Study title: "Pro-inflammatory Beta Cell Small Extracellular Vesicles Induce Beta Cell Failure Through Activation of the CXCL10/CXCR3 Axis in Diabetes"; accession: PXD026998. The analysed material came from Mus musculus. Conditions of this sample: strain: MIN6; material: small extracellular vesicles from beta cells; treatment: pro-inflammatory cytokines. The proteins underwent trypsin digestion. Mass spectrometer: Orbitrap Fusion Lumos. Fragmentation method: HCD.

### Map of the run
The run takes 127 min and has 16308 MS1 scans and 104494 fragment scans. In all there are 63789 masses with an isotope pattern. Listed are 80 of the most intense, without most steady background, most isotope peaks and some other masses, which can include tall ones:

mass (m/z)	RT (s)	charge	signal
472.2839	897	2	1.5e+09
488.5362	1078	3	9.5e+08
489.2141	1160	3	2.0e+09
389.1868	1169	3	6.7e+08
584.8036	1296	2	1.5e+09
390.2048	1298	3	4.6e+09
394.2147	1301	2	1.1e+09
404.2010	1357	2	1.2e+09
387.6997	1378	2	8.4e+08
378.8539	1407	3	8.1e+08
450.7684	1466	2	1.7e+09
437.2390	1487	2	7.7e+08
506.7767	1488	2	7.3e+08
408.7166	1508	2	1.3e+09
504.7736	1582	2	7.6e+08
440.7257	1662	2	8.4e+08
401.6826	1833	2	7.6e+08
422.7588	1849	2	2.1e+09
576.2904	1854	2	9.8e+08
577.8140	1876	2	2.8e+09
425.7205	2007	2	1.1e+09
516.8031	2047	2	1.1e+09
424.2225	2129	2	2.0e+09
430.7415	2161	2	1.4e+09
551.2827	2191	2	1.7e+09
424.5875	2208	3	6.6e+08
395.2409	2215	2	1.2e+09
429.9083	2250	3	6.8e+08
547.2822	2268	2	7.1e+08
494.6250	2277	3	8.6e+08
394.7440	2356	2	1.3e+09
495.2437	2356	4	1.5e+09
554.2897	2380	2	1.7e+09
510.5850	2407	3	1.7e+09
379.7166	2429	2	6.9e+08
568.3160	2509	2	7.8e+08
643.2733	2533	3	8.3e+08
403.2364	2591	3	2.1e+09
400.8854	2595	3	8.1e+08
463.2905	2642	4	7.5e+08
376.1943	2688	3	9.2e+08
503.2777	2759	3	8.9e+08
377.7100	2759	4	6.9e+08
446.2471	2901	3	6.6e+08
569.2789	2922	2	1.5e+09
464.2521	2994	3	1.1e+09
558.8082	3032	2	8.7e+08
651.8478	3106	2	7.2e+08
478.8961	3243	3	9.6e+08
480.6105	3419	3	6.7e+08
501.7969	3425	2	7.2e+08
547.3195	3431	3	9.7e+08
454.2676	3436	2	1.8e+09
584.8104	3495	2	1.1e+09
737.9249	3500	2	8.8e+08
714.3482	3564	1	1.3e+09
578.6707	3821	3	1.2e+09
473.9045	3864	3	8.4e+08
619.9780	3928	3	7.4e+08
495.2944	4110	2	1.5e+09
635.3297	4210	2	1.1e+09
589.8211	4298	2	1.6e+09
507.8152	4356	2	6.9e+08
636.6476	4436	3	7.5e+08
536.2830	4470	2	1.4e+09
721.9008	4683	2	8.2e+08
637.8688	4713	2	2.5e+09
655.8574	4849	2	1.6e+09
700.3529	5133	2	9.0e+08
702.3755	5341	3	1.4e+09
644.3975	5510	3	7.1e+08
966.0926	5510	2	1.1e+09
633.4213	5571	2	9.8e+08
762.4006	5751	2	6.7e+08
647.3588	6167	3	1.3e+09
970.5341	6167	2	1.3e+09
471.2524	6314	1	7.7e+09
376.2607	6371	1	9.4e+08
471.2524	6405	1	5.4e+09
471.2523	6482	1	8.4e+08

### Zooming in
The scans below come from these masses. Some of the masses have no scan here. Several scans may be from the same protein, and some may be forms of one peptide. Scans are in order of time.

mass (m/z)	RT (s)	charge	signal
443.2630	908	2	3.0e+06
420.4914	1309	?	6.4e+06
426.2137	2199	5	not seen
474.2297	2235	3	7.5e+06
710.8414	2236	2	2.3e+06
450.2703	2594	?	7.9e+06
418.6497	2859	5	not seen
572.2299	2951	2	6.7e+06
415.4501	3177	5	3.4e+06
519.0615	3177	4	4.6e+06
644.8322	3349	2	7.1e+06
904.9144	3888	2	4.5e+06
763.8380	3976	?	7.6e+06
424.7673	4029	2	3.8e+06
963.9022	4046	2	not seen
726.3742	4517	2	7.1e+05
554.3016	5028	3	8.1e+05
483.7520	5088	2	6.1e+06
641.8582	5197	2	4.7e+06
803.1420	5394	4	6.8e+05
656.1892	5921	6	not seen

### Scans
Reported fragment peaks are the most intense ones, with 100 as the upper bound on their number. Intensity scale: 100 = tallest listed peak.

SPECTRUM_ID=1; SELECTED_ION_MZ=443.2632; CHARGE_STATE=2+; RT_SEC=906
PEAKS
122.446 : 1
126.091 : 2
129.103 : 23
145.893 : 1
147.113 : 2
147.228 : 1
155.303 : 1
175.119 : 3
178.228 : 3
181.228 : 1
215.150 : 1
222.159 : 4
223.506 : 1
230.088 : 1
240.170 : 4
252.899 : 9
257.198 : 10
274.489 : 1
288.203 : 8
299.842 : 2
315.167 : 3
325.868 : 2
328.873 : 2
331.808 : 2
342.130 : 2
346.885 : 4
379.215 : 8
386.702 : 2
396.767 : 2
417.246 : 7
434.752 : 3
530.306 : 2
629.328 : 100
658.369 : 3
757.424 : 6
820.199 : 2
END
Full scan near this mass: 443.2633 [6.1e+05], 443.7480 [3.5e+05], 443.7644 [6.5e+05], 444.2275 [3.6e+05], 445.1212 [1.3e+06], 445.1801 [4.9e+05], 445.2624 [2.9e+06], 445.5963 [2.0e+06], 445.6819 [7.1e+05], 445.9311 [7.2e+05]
Annotated peaks: y1 +R = 175.119; y2 +L = 288.203; y3 +E = 417.246; y5 +PD = 629.328; y5 2+ = 315.167; y6 +K = 757.424; y6 2+ = 379.215; b2 +KK = 257.198; b2-NH3 = 240.170; precursor-NH3 2+ = 434.752; PDE internal = 342.130
What it could be:
* KKPDELR, probability 0.99

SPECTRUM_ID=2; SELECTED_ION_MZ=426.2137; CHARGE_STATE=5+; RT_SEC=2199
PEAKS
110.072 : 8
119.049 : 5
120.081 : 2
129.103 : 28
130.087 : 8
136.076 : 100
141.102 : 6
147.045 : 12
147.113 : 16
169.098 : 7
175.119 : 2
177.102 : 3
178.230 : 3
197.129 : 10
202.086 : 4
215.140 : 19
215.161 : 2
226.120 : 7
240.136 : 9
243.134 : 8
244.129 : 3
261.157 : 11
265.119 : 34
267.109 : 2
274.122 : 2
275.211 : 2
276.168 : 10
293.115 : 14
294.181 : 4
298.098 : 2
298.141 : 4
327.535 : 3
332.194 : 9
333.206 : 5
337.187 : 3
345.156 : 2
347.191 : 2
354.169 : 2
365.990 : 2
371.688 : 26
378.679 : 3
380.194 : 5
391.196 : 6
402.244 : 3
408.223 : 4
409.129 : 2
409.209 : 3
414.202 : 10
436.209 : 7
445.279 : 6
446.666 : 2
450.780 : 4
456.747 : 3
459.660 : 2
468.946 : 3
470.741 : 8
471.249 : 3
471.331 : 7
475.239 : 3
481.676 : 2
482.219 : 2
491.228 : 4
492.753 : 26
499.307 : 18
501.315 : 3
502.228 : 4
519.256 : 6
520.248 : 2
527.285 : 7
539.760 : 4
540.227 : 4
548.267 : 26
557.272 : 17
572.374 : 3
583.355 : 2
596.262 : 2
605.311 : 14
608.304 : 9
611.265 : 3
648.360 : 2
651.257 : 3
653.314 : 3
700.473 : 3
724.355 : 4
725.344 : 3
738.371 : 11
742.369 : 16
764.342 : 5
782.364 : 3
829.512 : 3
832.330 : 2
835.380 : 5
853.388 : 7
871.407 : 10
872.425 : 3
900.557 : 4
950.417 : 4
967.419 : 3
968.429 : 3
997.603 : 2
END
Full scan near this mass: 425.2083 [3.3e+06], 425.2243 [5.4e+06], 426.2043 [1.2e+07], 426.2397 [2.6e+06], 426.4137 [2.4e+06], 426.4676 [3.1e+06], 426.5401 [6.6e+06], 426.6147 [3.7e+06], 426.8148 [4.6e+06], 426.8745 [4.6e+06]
Annotated peaks: no assignments
What it could be: unassigned
Some peaks fit a peptide that may have been co-isolated: YEIEHC[+57.0215]LANK (3+), giving y1 = 147.113; y2 = 261.157; b2 = 293.115; y3 = 332.194; y4 = 445.279; y5 = 605.311; y6 = 742.369; b6 = 832.330; y7 = 871.407

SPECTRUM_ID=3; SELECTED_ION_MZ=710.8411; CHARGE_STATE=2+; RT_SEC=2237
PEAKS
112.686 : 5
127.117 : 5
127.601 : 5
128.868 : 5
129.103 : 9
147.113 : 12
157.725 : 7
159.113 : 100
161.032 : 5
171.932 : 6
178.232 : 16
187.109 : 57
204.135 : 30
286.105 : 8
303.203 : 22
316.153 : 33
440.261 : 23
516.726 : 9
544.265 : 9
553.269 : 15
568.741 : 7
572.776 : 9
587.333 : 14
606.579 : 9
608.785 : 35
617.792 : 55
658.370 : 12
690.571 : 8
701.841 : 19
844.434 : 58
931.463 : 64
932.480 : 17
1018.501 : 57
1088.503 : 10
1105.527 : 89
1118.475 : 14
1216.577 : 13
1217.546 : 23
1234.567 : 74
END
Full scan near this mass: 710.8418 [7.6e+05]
Annotated peaks: y1 +K = 147.113; y2 +G = 204.135; y3 +V = 303.203; y4 +H = 440.261; y5 +F = 587.333; y6 +A = 658.370; y8 +GE = 844.434; y9 +S = 931.463; y10 +S = 1018.501; y11 +S = 1105.527; y11 2+ = 553.269; y12 +E = 1234.567; y12 2+ = 617.792; b2 +SV = 187.109; b3 +E = 316.153; b11 = 1118.475; b12 +V = 1217.546; y1-H2O = 129.103; y11-NH3 = 1088.503; y11-H2O 2+ = 544.265; y12-H2O = 1216.577; y12-H2O 2+ = 608.785; a2 = 159.113; precursor-H2O 2+ = 701.841
What it could be:
* SVESSSGEAFHVGK, probability 0.99

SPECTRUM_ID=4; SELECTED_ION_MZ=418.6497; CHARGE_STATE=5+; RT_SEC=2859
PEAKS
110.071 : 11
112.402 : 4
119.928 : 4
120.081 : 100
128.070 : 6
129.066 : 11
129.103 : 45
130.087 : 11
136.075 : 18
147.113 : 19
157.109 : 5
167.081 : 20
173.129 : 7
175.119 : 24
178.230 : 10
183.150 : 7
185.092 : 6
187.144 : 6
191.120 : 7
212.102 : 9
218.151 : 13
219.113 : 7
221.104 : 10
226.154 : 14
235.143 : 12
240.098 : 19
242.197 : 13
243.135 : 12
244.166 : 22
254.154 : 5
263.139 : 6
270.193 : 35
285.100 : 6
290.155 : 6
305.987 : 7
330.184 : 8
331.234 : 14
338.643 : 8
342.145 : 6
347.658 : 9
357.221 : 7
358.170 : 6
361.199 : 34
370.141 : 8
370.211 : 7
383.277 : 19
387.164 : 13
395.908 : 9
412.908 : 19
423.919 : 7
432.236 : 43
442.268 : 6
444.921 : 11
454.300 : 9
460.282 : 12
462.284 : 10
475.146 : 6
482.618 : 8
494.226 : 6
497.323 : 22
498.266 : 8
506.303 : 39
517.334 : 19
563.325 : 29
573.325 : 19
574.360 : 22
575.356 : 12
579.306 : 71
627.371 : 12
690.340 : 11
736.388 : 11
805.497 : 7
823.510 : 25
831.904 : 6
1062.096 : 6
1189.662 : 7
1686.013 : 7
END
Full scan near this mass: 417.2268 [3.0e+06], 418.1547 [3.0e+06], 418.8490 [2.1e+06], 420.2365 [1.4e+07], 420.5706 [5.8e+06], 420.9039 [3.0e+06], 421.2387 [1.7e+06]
Annotated peaks: y1 +K = 147.113; y2 +P = 244.166; y4 +PL = 454.300; y8 = 823.510; y11 3+ +HPK = 395.908; y12 3+ +M[+15.9949] = 444.921; y13 3+ +L = 482.618; b2 +RI = 270.193; b3 +L = 383.277; b4 +N = 497.323; y1-H2O = 129.103; y1-NH3 = 130.087; y2-H2O = 226.154; y8-H2O = 805.497; b5-NH3 = 627.371; a2 = 242.197; KPSG internal = 370.211; imm. H = 110.071; imm. F = 120.081
What it could be:
* RILNFLM[+15.9949]HPKPSGKPLPK, probability 0.99

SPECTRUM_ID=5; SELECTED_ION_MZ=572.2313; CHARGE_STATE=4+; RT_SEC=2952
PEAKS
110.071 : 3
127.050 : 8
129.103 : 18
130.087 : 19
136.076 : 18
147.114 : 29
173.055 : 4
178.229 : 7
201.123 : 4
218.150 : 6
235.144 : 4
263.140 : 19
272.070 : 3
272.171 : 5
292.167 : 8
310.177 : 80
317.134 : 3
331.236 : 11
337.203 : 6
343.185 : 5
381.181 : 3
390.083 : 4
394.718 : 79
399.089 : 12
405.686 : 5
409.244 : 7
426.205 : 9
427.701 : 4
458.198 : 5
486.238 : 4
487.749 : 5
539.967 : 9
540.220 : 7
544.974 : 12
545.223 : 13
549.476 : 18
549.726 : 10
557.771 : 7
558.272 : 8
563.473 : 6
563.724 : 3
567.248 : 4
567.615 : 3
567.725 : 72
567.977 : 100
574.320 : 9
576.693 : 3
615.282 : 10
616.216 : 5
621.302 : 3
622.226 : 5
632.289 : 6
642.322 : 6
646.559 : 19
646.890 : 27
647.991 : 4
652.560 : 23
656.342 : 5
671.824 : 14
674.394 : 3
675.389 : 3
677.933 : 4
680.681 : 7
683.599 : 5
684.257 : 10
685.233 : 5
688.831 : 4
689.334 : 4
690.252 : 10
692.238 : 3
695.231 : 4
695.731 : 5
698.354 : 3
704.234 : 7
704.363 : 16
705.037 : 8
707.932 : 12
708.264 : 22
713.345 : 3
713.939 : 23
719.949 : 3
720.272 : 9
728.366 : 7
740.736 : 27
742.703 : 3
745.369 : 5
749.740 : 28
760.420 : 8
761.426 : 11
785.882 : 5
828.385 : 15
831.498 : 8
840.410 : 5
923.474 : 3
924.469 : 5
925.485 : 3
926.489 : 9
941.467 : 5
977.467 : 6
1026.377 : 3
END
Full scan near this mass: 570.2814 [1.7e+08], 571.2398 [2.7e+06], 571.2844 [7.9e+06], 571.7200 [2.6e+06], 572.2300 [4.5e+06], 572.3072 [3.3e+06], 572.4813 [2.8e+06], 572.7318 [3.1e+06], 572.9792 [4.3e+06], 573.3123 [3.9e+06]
Annotated peaks: y1 +K = 147.114; y2 +A = 218.150; y3 +L = 331.236; y6 2+ +RAD = 337.203; y7 2+ +D = 394.718; y9 2+ +AD = 487.749; y11 2+ +EC[+57.0215] = 632.289; y12 2+ +L = 688.831; y13 2+ +L = 745.369; b6 2+ = 399.089; b9 2+ +LLE = 576.693; b11 2+ +C[+57.0215]A = 692.238; b12 2+ +D = 749.740; b16 3+ = 652.560; b17 3+ +L = 690.252; b18 3+ +A = 713.939; y1-H2O = 129.103; y1-NH3 = 130.087; y2-NH3 = 201.123; b6-H2O 2+ = 390.083; b12-H2O 2+ = 740.736; b17-NH3 2+ = 1026.377; precursor-H2O 4+ = 567.725; precursor-NH3 4+ = 567.977; GD internal = 173.055; ADDR internal = 458.198; imm. H = 110.071; y12 2+ isotope = 689.334
What it could be:
* EC[+57.0215]C[+57.0215]HGDLLEC[+57.0215]ADDRADLAK with a potassium ion in place of a proton (+37.956 Da) (unlocalised), probability 0.90

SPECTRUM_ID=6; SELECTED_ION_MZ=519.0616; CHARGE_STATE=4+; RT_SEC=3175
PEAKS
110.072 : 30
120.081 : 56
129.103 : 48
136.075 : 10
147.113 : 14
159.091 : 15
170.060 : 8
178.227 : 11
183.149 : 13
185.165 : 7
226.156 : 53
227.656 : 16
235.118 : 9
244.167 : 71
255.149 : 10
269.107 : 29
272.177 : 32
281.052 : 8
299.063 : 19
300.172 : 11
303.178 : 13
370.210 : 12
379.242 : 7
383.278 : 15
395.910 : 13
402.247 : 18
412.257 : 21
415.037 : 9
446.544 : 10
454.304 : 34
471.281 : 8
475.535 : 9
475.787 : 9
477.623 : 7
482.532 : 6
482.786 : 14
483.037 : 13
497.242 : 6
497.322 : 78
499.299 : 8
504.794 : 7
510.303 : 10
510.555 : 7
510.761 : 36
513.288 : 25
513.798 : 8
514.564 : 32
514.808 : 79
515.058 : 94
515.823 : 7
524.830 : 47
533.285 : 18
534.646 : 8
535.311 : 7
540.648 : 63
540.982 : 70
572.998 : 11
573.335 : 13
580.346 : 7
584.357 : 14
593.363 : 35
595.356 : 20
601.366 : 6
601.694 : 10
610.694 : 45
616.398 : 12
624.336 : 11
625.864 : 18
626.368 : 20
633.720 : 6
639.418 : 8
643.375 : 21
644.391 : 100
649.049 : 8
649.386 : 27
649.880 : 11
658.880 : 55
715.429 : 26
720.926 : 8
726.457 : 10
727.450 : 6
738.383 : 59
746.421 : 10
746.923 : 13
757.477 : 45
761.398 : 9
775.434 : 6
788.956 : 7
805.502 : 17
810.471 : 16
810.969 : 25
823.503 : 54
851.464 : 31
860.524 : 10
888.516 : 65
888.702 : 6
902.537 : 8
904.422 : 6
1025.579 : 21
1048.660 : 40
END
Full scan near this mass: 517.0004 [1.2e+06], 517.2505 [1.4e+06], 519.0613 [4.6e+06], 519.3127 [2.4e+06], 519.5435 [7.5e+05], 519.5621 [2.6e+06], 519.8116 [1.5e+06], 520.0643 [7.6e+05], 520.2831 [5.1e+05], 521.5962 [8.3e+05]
Against scan 4, the neutral mass is about 15.99 Da lighter. The peaks in common include that scan's b3, b4, y1, y2, y4, y8 and y11 3+.
Annotated peaks: y1 +K = 147.113; y2 +P = 244.167; y4 +PL = 454.304; y4 2+ = 227.656; y6 +GK = 639.418; y7 +S = 726.457; y8 +P = 823.503; y8 2+ = 412.257; y10 +PK = 1048.660; y10 2+ = 524.830; y11 2+ +H = 593.363; y11 3+ = 395.910; y12 2+ +M = 658.880; y13 2+ +L = 715.429; y14 2+ +F = 788.956; b3 +RIL = 383.278; b4 +N = 497.322; b5 +F = 644.391; b6 +L = 757.477; b6 2+ = 379.242; b7 +M = 888.516; b8 +H = 1025.579; b8 2+ = 513.288; b10 2+ +PK = 625.864; b13 2+ +PSG = 746.421; b14 2+ +K = 810.471; b14 3+ = 540.648; b15 3+ +P = 572.998; b16 3+ +L = 610.694; y1-H2O = 129.103; y2-H2O = 226.156; y8-H2O = 805.502; y10-H2O 2+ = 515.823; y11-H2O 2+ = 584.357; y12-H2O 2+ = 649.880; a5 = 616.398; a7 = 860.524; precursor-H2O 4+ = 514.564; precursor-NH3 4+ = 514.808; HP internal = 235.118; MH internal = 269.107; KPSG internal = 370.210; PSGKPL internal = 580.346; PKPSGK internal = 595.356; imm. H = 110.072; imm. F = 120.081; precursor-NH3 4+ isotope = 515.058; b14 3+ isotope = 540.982; b15 3+ isotope = 573.335; b10 2+ isotope = 626.368; b13 2+ isotope = 746.923; b14 2+ isotope = 810.969
What it could be:
* RILNFLMHPKPSGKPLPK, probability 0.99

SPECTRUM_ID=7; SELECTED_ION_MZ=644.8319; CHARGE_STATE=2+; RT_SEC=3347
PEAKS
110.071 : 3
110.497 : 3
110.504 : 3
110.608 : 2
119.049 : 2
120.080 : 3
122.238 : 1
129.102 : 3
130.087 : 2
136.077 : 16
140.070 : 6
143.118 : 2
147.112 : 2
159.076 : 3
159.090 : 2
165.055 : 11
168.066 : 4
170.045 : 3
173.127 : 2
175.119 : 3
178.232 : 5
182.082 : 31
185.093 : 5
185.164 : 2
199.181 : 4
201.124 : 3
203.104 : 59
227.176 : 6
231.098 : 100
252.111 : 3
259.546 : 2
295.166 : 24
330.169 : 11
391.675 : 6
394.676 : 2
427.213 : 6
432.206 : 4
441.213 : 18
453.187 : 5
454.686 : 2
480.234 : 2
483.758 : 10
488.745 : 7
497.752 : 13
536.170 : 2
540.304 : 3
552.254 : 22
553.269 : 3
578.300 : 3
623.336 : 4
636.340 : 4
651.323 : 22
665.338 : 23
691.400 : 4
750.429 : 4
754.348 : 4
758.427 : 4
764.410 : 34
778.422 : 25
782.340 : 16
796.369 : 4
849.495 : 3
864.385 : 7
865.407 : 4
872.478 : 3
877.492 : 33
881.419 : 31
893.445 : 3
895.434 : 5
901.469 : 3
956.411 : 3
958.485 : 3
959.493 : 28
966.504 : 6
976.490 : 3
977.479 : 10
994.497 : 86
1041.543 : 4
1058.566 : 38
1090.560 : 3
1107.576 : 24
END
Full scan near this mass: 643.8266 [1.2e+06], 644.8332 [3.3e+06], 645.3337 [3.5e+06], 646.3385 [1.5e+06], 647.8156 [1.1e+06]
Annotated peaks: y1 +Y = 182.082; y2 +I = 295.166; y6 = 758.427; y7 +N = 872.478; y8 +S = 959.493; y9 +V = 1058.566; b2 +TE = 231.098; b3 +V = 330.169; b7 = 782.340; b7 2+ = 391.675; b8 +V = 881.419; b8 2+ = 441.213; b9 +L = 994.497; b9 2+ = 497.752; b10 +I = 1107.576; y9-NH3 = 1041.543; b8-NH3 = 864.385; b8-H2O 2+ = 432.206; b9-H2O = 976.490; b9-NH3 = 977.479; b9-H2O 2+ = 488.745; b10-NH3 = 1090.560; a2 = 203.104; a7 = 754.348; a9 = 966.504; LI-CO internal = 199.181; LI internal = 227.176; NH internal = 252.111; SNNH internal = 453.187; imm. H = 110.071; imm. Y = 136.077
What it could be:
* TEVSNNHVLIY, probability 0.99

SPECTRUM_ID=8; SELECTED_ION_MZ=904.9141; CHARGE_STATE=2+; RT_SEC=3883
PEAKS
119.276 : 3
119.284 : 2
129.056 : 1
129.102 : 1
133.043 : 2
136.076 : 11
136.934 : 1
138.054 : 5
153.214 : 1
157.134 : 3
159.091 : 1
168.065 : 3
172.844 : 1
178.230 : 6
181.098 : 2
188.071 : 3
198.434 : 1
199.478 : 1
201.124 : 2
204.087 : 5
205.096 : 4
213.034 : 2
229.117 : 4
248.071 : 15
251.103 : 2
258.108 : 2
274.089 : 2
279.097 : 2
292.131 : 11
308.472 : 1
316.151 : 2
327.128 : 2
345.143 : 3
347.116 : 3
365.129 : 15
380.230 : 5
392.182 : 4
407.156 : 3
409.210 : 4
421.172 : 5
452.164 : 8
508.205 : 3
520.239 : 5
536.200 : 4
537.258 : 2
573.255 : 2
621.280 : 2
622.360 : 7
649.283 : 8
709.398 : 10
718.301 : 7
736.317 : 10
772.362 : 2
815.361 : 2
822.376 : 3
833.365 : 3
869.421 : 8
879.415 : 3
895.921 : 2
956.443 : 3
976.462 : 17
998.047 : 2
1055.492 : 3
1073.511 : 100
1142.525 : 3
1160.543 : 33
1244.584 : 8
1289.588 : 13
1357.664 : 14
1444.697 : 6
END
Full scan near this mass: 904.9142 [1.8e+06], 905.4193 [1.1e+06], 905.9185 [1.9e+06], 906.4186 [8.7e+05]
Annotated peaks: y1 +W = 205.096; y2 +C[+57.0215] = 365.129; y3 +S = 452.164; y6 +KEI = 822.376; y7 +G = 879.415; y8 +P = 976.462; y9 +P = 1073.511; y9 2+ = 537.258; y10 +S = 1160.543; y11 +E = 1289.588; b2 +LD = 229.117; b3 +Y = 392.182; b4 +Q = 520.239; b5 +E = 649.283; b6 +S = 736.317; b7 +P = 833.365; b11 = 1244.584; b12 +I = 1357.664; b13 +S = 1444.697; y2-H2O = 347.116; y9-H2O = 1055.492; y10-H2O = 1142.525; b6-H2O = 718.301; b7-H2O = 815.361; a2 = 201.124; SC[+57.0215] internal = 248.071; DY-CO internal = 251.103; QE internal = 258.108; DY internal = 279.097; YQ internal = 292.131; QES-H2O internal = 327.128; QES internal = 345.143; PPGK internal = 380.230; DYQ internal = 407.156; YQE internal = 421.172; YQES internal = 508.205; DYQE internal = 536.200; PPGKEI internal = 622.360; imm. C(cam) = 133.043; imm. Y = 136.076; imm. W = 159.091
What it could be:
* LDYQESPPGKEISC[+57.0215]W, probability 0.99

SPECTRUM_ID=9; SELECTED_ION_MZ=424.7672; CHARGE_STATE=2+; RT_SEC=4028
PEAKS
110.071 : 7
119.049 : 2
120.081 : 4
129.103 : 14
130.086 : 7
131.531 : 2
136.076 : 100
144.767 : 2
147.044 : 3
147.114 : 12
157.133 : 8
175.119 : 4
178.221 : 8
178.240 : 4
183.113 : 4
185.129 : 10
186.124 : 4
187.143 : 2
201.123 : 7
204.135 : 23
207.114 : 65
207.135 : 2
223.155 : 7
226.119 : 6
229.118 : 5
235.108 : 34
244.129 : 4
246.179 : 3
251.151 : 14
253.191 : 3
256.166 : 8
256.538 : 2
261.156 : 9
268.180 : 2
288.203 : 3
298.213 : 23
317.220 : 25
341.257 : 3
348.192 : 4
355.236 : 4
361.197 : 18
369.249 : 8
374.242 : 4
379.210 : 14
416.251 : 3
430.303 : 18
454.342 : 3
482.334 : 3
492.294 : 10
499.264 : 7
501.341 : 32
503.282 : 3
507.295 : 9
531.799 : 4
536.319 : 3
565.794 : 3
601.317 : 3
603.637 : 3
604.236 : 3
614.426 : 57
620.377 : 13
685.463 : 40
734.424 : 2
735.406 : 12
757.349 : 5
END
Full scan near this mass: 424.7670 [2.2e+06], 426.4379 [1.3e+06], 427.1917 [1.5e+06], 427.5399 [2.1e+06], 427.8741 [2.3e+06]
Annotated peaks: y1 +K = 147.114; y2 +G = 204.135; y3 +L = 317.220; y4 +L = 430.303; y5 +A = 501.341; y6 +L = 614.426; y7 +A = 685.463; b2 +YA = 235.108; b3 +L = 348.192; y1-H2O = 129.103; y1-NH3 = 130.086; y2-H2O = 186.124; a2 = 207.114; precursor-NH3 2+ = 416.251; AL-CO internal = 157.133; AL internal = 185.129; ALA internal = 256.166; LAL internal = 298.213; ALLG internal = 355.236; ALAL internal = 369.249; imm. Y = 136.076
What it could be:
* YALALLGK, probability 0.99

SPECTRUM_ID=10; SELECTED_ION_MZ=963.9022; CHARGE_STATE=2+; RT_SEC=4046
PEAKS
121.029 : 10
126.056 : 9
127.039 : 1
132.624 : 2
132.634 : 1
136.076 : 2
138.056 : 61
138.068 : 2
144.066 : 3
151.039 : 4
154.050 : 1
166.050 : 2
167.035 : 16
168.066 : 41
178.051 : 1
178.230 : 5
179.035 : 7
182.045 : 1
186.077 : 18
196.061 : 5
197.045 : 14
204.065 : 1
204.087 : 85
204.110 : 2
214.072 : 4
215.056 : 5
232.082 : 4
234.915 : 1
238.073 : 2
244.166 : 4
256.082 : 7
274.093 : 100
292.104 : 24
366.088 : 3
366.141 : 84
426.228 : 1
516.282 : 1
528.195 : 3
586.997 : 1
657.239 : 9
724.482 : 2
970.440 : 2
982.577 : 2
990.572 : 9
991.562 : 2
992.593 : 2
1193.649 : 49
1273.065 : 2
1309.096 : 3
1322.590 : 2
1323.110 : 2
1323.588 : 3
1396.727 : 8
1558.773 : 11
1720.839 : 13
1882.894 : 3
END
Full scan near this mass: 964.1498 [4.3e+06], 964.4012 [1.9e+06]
Annotated peaks: no assignments
What it could be: no confident match

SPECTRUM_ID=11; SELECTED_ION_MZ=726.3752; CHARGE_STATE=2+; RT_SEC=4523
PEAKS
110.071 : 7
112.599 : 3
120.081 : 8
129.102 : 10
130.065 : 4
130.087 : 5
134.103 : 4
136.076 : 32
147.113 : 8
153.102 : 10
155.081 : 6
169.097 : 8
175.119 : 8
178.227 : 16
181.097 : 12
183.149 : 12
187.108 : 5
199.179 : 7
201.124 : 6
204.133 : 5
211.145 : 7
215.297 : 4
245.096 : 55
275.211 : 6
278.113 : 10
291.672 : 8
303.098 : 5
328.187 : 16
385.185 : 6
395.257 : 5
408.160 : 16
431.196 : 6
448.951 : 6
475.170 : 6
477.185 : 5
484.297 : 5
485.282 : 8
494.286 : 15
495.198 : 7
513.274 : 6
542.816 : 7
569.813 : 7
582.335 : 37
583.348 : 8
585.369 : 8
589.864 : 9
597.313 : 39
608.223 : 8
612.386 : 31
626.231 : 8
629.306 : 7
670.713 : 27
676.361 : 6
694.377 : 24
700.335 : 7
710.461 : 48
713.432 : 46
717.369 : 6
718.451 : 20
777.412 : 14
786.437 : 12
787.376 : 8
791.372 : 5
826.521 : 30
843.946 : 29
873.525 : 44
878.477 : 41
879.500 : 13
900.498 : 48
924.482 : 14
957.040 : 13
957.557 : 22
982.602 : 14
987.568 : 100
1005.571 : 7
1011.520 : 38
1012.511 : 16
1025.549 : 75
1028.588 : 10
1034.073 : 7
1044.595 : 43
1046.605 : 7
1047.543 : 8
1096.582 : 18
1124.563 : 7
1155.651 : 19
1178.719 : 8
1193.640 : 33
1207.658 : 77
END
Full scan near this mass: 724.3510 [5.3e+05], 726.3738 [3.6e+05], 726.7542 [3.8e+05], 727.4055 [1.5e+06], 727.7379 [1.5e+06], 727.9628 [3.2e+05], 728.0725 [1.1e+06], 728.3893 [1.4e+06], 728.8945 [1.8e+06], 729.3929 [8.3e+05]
Annotated peaks: y1 +R = 175.119; y5 = 612.386; y6 +T = 713.432; y7 +I = 826.521; y8 +M = 957.557; y9 +S = 1044.595; y10 +Y = 1207.658; b2 +PM[+15.9949] = 245.096; b3 +Y = 408.160; b4 +S = 495.198; b5 +M = 626.231; b2-CH4SO = 181.097; b4-CH4SO = 431.196; b4-H2O = 477.185; b5-H2O = 608.223; precursor-CH4SO 2+ = 694.377; precursor-H2O 2+ = 717.369; imm. Y = 136.076
What it could be:
* PM[+15.9949]YSMITPNILR, probability 0.98

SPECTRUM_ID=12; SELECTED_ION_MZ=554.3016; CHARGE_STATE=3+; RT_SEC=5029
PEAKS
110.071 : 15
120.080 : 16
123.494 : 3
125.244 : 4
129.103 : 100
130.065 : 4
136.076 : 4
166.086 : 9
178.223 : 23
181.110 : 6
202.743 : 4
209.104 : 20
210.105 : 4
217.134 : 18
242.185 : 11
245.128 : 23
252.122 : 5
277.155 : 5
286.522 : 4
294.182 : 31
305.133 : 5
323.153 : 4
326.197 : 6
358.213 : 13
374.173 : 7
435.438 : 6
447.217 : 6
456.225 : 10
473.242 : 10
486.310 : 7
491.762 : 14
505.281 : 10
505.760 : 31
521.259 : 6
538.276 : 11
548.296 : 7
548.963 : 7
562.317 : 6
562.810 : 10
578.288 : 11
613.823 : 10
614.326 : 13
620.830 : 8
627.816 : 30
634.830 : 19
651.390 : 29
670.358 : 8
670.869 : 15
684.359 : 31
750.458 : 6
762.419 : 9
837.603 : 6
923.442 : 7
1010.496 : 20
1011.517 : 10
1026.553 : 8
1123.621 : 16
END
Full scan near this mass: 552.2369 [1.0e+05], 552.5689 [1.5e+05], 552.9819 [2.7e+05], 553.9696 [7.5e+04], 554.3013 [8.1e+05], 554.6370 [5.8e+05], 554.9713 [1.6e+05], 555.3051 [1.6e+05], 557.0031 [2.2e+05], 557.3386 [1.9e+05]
Annotated peaks: y1 +F = 166.086; y2 +K = 294.182; y5 +PFL = 651.390; y5 2+ = 326.197; y6 +V = 750.458; y8 +FE = 1026.553; y9 +P = 1123.621; y9 2+ = 562.317; y13 2+ = 762.419; b2 +HA = 209.104; b5 +NSK = 538.276; b8 2+ +PFE = 456.225; b9 +V = 1010.496; b9 2+ = 505.760; b11 2+ +PF = 627.816; b12 2+ +L = 684.359; y2-NH3 = 277.155; y8-NH3 2+ = 505.281; b3-H2O = 305.133; b8-H2O 2+ = 447.217; a2 = 181.110; precursor-H2O 3+ = 548.296; PF-CO internal = 217.134; LK internal = 242.185; PF internal = 245.128; PFL internal = 358.213; PFE internal = 374.173; PFEV internal = 473.242; PFLK internal = 486.310; imm. H = 110.071; imm. F = 120.080
What it could be:
* HANSKPFEVPFLKF, probability 0.99

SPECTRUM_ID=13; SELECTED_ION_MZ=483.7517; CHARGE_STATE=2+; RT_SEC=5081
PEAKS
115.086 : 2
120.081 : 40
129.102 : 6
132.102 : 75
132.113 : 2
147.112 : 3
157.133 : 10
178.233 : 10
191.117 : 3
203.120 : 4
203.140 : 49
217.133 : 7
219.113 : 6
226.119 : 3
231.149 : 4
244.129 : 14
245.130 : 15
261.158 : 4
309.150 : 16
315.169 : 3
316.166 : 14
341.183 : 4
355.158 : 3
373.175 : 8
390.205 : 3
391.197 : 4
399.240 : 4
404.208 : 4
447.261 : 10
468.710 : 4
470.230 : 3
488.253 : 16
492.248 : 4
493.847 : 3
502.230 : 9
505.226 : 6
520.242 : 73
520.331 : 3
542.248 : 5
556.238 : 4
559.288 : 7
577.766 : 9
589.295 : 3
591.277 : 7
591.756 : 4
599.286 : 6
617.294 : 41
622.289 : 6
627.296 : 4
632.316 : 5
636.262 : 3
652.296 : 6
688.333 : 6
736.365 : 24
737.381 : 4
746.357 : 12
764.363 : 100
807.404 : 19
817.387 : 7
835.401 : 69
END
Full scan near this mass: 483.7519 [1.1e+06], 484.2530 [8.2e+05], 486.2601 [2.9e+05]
Annotated peaks: y1 +L = 132.102; y2 +A = 203.140; y4 +PF = 447.261; b2 +KD = 244.129; b3 +E = 373.175; b4 +F = 520.242; b5 +P = 617.294; b5 2+ = 309.150; b6 +F = 764.363; b7 +A = 835.401; b2-H2O = 226.119; b3-H2O = 355.158; b4-H2O = 502.230; b5-H2O = 599.286; b6-H2O = 746.357; b7-H2O = 817.387; a4 = 492.248; a5 = 589.295; a6 = 736.365; a7 = 807.404; FA-CO internal = 191.117; FP-CO internal = 217.133; FA internal = 219.113; FP internal = 245.130; PFA internal = 316.166; imm. F = 120.081
What it could be:
* KDEFPFAL, probability 0.99

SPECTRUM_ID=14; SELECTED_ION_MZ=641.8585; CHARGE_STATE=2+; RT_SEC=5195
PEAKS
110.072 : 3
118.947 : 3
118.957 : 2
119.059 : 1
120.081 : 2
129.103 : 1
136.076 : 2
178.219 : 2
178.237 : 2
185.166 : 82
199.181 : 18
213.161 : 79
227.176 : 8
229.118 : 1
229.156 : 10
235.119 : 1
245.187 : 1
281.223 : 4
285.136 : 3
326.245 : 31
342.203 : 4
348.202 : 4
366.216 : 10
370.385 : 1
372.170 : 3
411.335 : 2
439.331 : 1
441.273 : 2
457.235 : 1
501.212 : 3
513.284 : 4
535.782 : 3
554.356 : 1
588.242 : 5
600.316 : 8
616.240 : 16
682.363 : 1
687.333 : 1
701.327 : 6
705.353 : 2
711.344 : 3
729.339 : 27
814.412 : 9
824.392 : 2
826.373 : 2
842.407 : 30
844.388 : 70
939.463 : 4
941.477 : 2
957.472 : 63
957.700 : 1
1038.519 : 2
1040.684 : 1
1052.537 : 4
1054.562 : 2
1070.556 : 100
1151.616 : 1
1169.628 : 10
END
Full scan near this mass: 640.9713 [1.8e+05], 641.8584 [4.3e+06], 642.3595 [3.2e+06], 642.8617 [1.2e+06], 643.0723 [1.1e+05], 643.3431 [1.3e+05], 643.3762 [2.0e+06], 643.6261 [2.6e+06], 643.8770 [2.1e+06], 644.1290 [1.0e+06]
Annotated peaks: y2 +PL = 229.156; y3 +H = 366.216; y4 +F = 513.284; y5 +S = 600.316; y7 +DE = 844.388; y8 +L = 957.472; y9 +L = 1070.556; y9 2+ = 535.782; y10 +V = 1169.628; b2 +IV = 213.161; b3 +L = 326.245; b4 +L = 439.331; b5 +D = 554.356; b9 = 1054.562; b10 +P = 1151.616; y3-H2O = 348.202; y6-H2O = 711.344; y7-H2O = 826.373; y8-H2O = 939.463; y9-H2O = 1052.537; a2 = 185.166; a4 = 411.335; LL-CO internal = 199.181; LL internal = 227.176; LD internal = 229.118; HP internal = 235.119; FH internal = 285.136; LLD internal = 342.203; SFH internal = 372.170; VLLD internal = 441.273; ESFH internal = 501.212; imm. H = 110.072; imm. F = 120.081
What it could be:
* IVLLDESFHPL, probability 0.99

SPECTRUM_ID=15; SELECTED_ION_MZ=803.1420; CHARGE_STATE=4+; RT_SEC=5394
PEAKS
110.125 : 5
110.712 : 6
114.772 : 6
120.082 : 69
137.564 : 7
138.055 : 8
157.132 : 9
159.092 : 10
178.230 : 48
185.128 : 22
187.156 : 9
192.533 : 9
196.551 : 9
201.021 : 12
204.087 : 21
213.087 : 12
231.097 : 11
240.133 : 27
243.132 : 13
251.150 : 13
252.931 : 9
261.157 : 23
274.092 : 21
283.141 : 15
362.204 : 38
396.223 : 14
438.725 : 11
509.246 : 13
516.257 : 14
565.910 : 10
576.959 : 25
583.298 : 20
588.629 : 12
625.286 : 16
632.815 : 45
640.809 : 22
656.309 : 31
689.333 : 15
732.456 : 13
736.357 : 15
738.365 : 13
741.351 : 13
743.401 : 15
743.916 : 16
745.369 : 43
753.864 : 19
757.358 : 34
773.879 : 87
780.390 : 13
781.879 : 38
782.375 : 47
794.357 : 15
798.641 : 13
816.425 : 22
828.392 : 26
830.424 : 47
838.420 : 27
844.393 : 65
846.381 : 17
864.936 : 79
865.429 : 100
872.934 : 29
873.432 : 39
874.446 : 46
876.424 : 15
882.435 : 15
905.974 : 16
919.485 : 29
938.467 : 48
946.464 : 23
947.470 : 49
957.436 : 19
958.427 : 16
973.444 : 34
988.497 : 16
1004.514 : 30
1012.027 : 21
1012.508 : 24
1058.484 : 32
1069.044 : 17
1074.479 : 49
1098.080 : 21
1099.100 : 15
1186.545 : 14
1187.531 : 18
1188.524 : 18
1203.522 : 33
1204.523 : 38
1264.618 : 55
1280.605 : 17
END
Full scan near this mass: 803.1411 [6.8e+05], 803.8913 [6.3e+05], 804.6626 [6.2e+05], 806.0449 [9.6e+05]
Annotated peaks: y2 +NK = 261.157; y3 +T = 362.204; y4 +M[+15.9949] = 509.246; y5 +F = 656.309; y6 +T = 757.358; y7 +S = 844.393; y8 +E = 973.444; y9 +T = 1074.479; y10 +E = 1203.522; b2 +HL = 251.150; b5 +QMD = 625.286; b6 +I = 738.365; b8 +HI = 988.497; b10 +FE = 1264.618; b10 2+ = 632.815; b12 2+ +PQ = 745.369; b13 2+ +G = 773.879; b13 3+ = 516.257; b14 2+ +I = 830.424; b16 2+ +SF = 947.470; y7-CH4SO = 780.390; b12-H2O 2+ = 736.357; b15-H2O 2+ = 864.936; b15-NH3 2+ = 865.429; b16-H2O 2+ = 938.467; precursor-H2O 4+ = 798.641; ET-H2O internal = 213.087; ET internal = 231.097; PQG internal = 283.141; PQGI internal = 396.223; imm. F = 120.082; y10 isotope = 1204.523
What it could be:
* HLQMDIHIFEPQGISFLETESTFM[+15.9949]TNK, probability 0.99

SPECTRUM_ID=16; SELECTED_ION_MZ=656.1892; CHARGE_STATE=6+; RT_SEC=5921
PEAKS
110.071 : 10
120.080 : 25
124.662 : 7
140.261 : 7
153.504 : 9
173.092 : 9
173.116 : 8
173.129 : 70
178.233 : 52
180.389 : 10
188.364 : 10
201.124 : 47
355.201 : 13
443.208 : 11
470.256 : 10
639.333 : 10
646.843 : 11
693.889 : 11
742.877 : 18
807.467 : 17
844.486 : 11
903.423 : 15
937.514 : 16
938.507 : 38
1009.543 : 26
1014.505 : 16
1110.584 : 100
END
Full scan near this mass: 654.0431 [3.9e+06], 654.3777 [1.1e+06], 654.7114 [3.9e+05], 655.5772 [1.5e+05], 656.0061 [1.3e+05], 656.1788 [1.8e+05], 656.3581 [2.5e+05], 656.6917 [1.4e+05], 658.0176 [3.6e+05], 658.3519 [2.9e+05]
Annotated peaks: no assignments
What it could be: unassigned

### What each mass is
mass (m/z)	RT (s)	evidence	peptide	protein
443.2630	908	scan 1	KKPDELR	Dek
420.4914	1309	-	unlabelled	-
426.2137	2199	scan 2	unlabelled	-
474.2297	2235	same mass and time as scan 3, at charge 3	SVESSSGEAFHVGK	-
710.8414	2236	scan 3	SVESSSGEAFHVGK	-
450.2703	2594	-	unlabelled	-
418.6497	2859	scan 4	RILNFLM[+15.9949]HPKPSGKPLPK	Dek
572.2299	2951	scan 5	EC[+57.0215]C[+57.0215]HGDLLEC[+57.0215]ADDRADLAK, carrying a potassium ion in place of a proton (+37.956 Da) at an undetermined site	-
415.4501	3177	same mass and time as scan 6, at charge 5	RILNFLMHPKPSGKPLPK	Dek
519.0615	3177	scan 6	RILNFLMHPKPSGKPLPK	Dek
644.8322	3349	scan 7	TEVSNNHVLIY	-
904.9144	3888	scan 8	LDYQESPPGKEISC[+57.0215]W	-
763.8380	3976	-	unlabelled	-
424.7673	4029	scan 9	YALALLGK	-
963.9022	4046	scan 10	unlabelled	-
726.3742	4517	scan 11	PM[+15.9949]YSMITPNILR	-
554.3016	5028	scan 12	HANSKPFEVPFLKF	Nudt5
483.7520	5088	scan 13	KDEFPFAL	-
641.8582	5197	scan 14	IVLLDESFHPL	-
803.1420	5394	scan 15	HLQMDIHIFEPQGISFLETESTFM[+15.9949]TNK	-
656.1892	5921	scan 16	unlabelled	-

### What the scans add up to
- Scans 1, 4 and 6: 2 peptides of Protein DEK (Dek, Q7TNV0). These scans cover residues 105-111 and 182-199 of its 380 residues.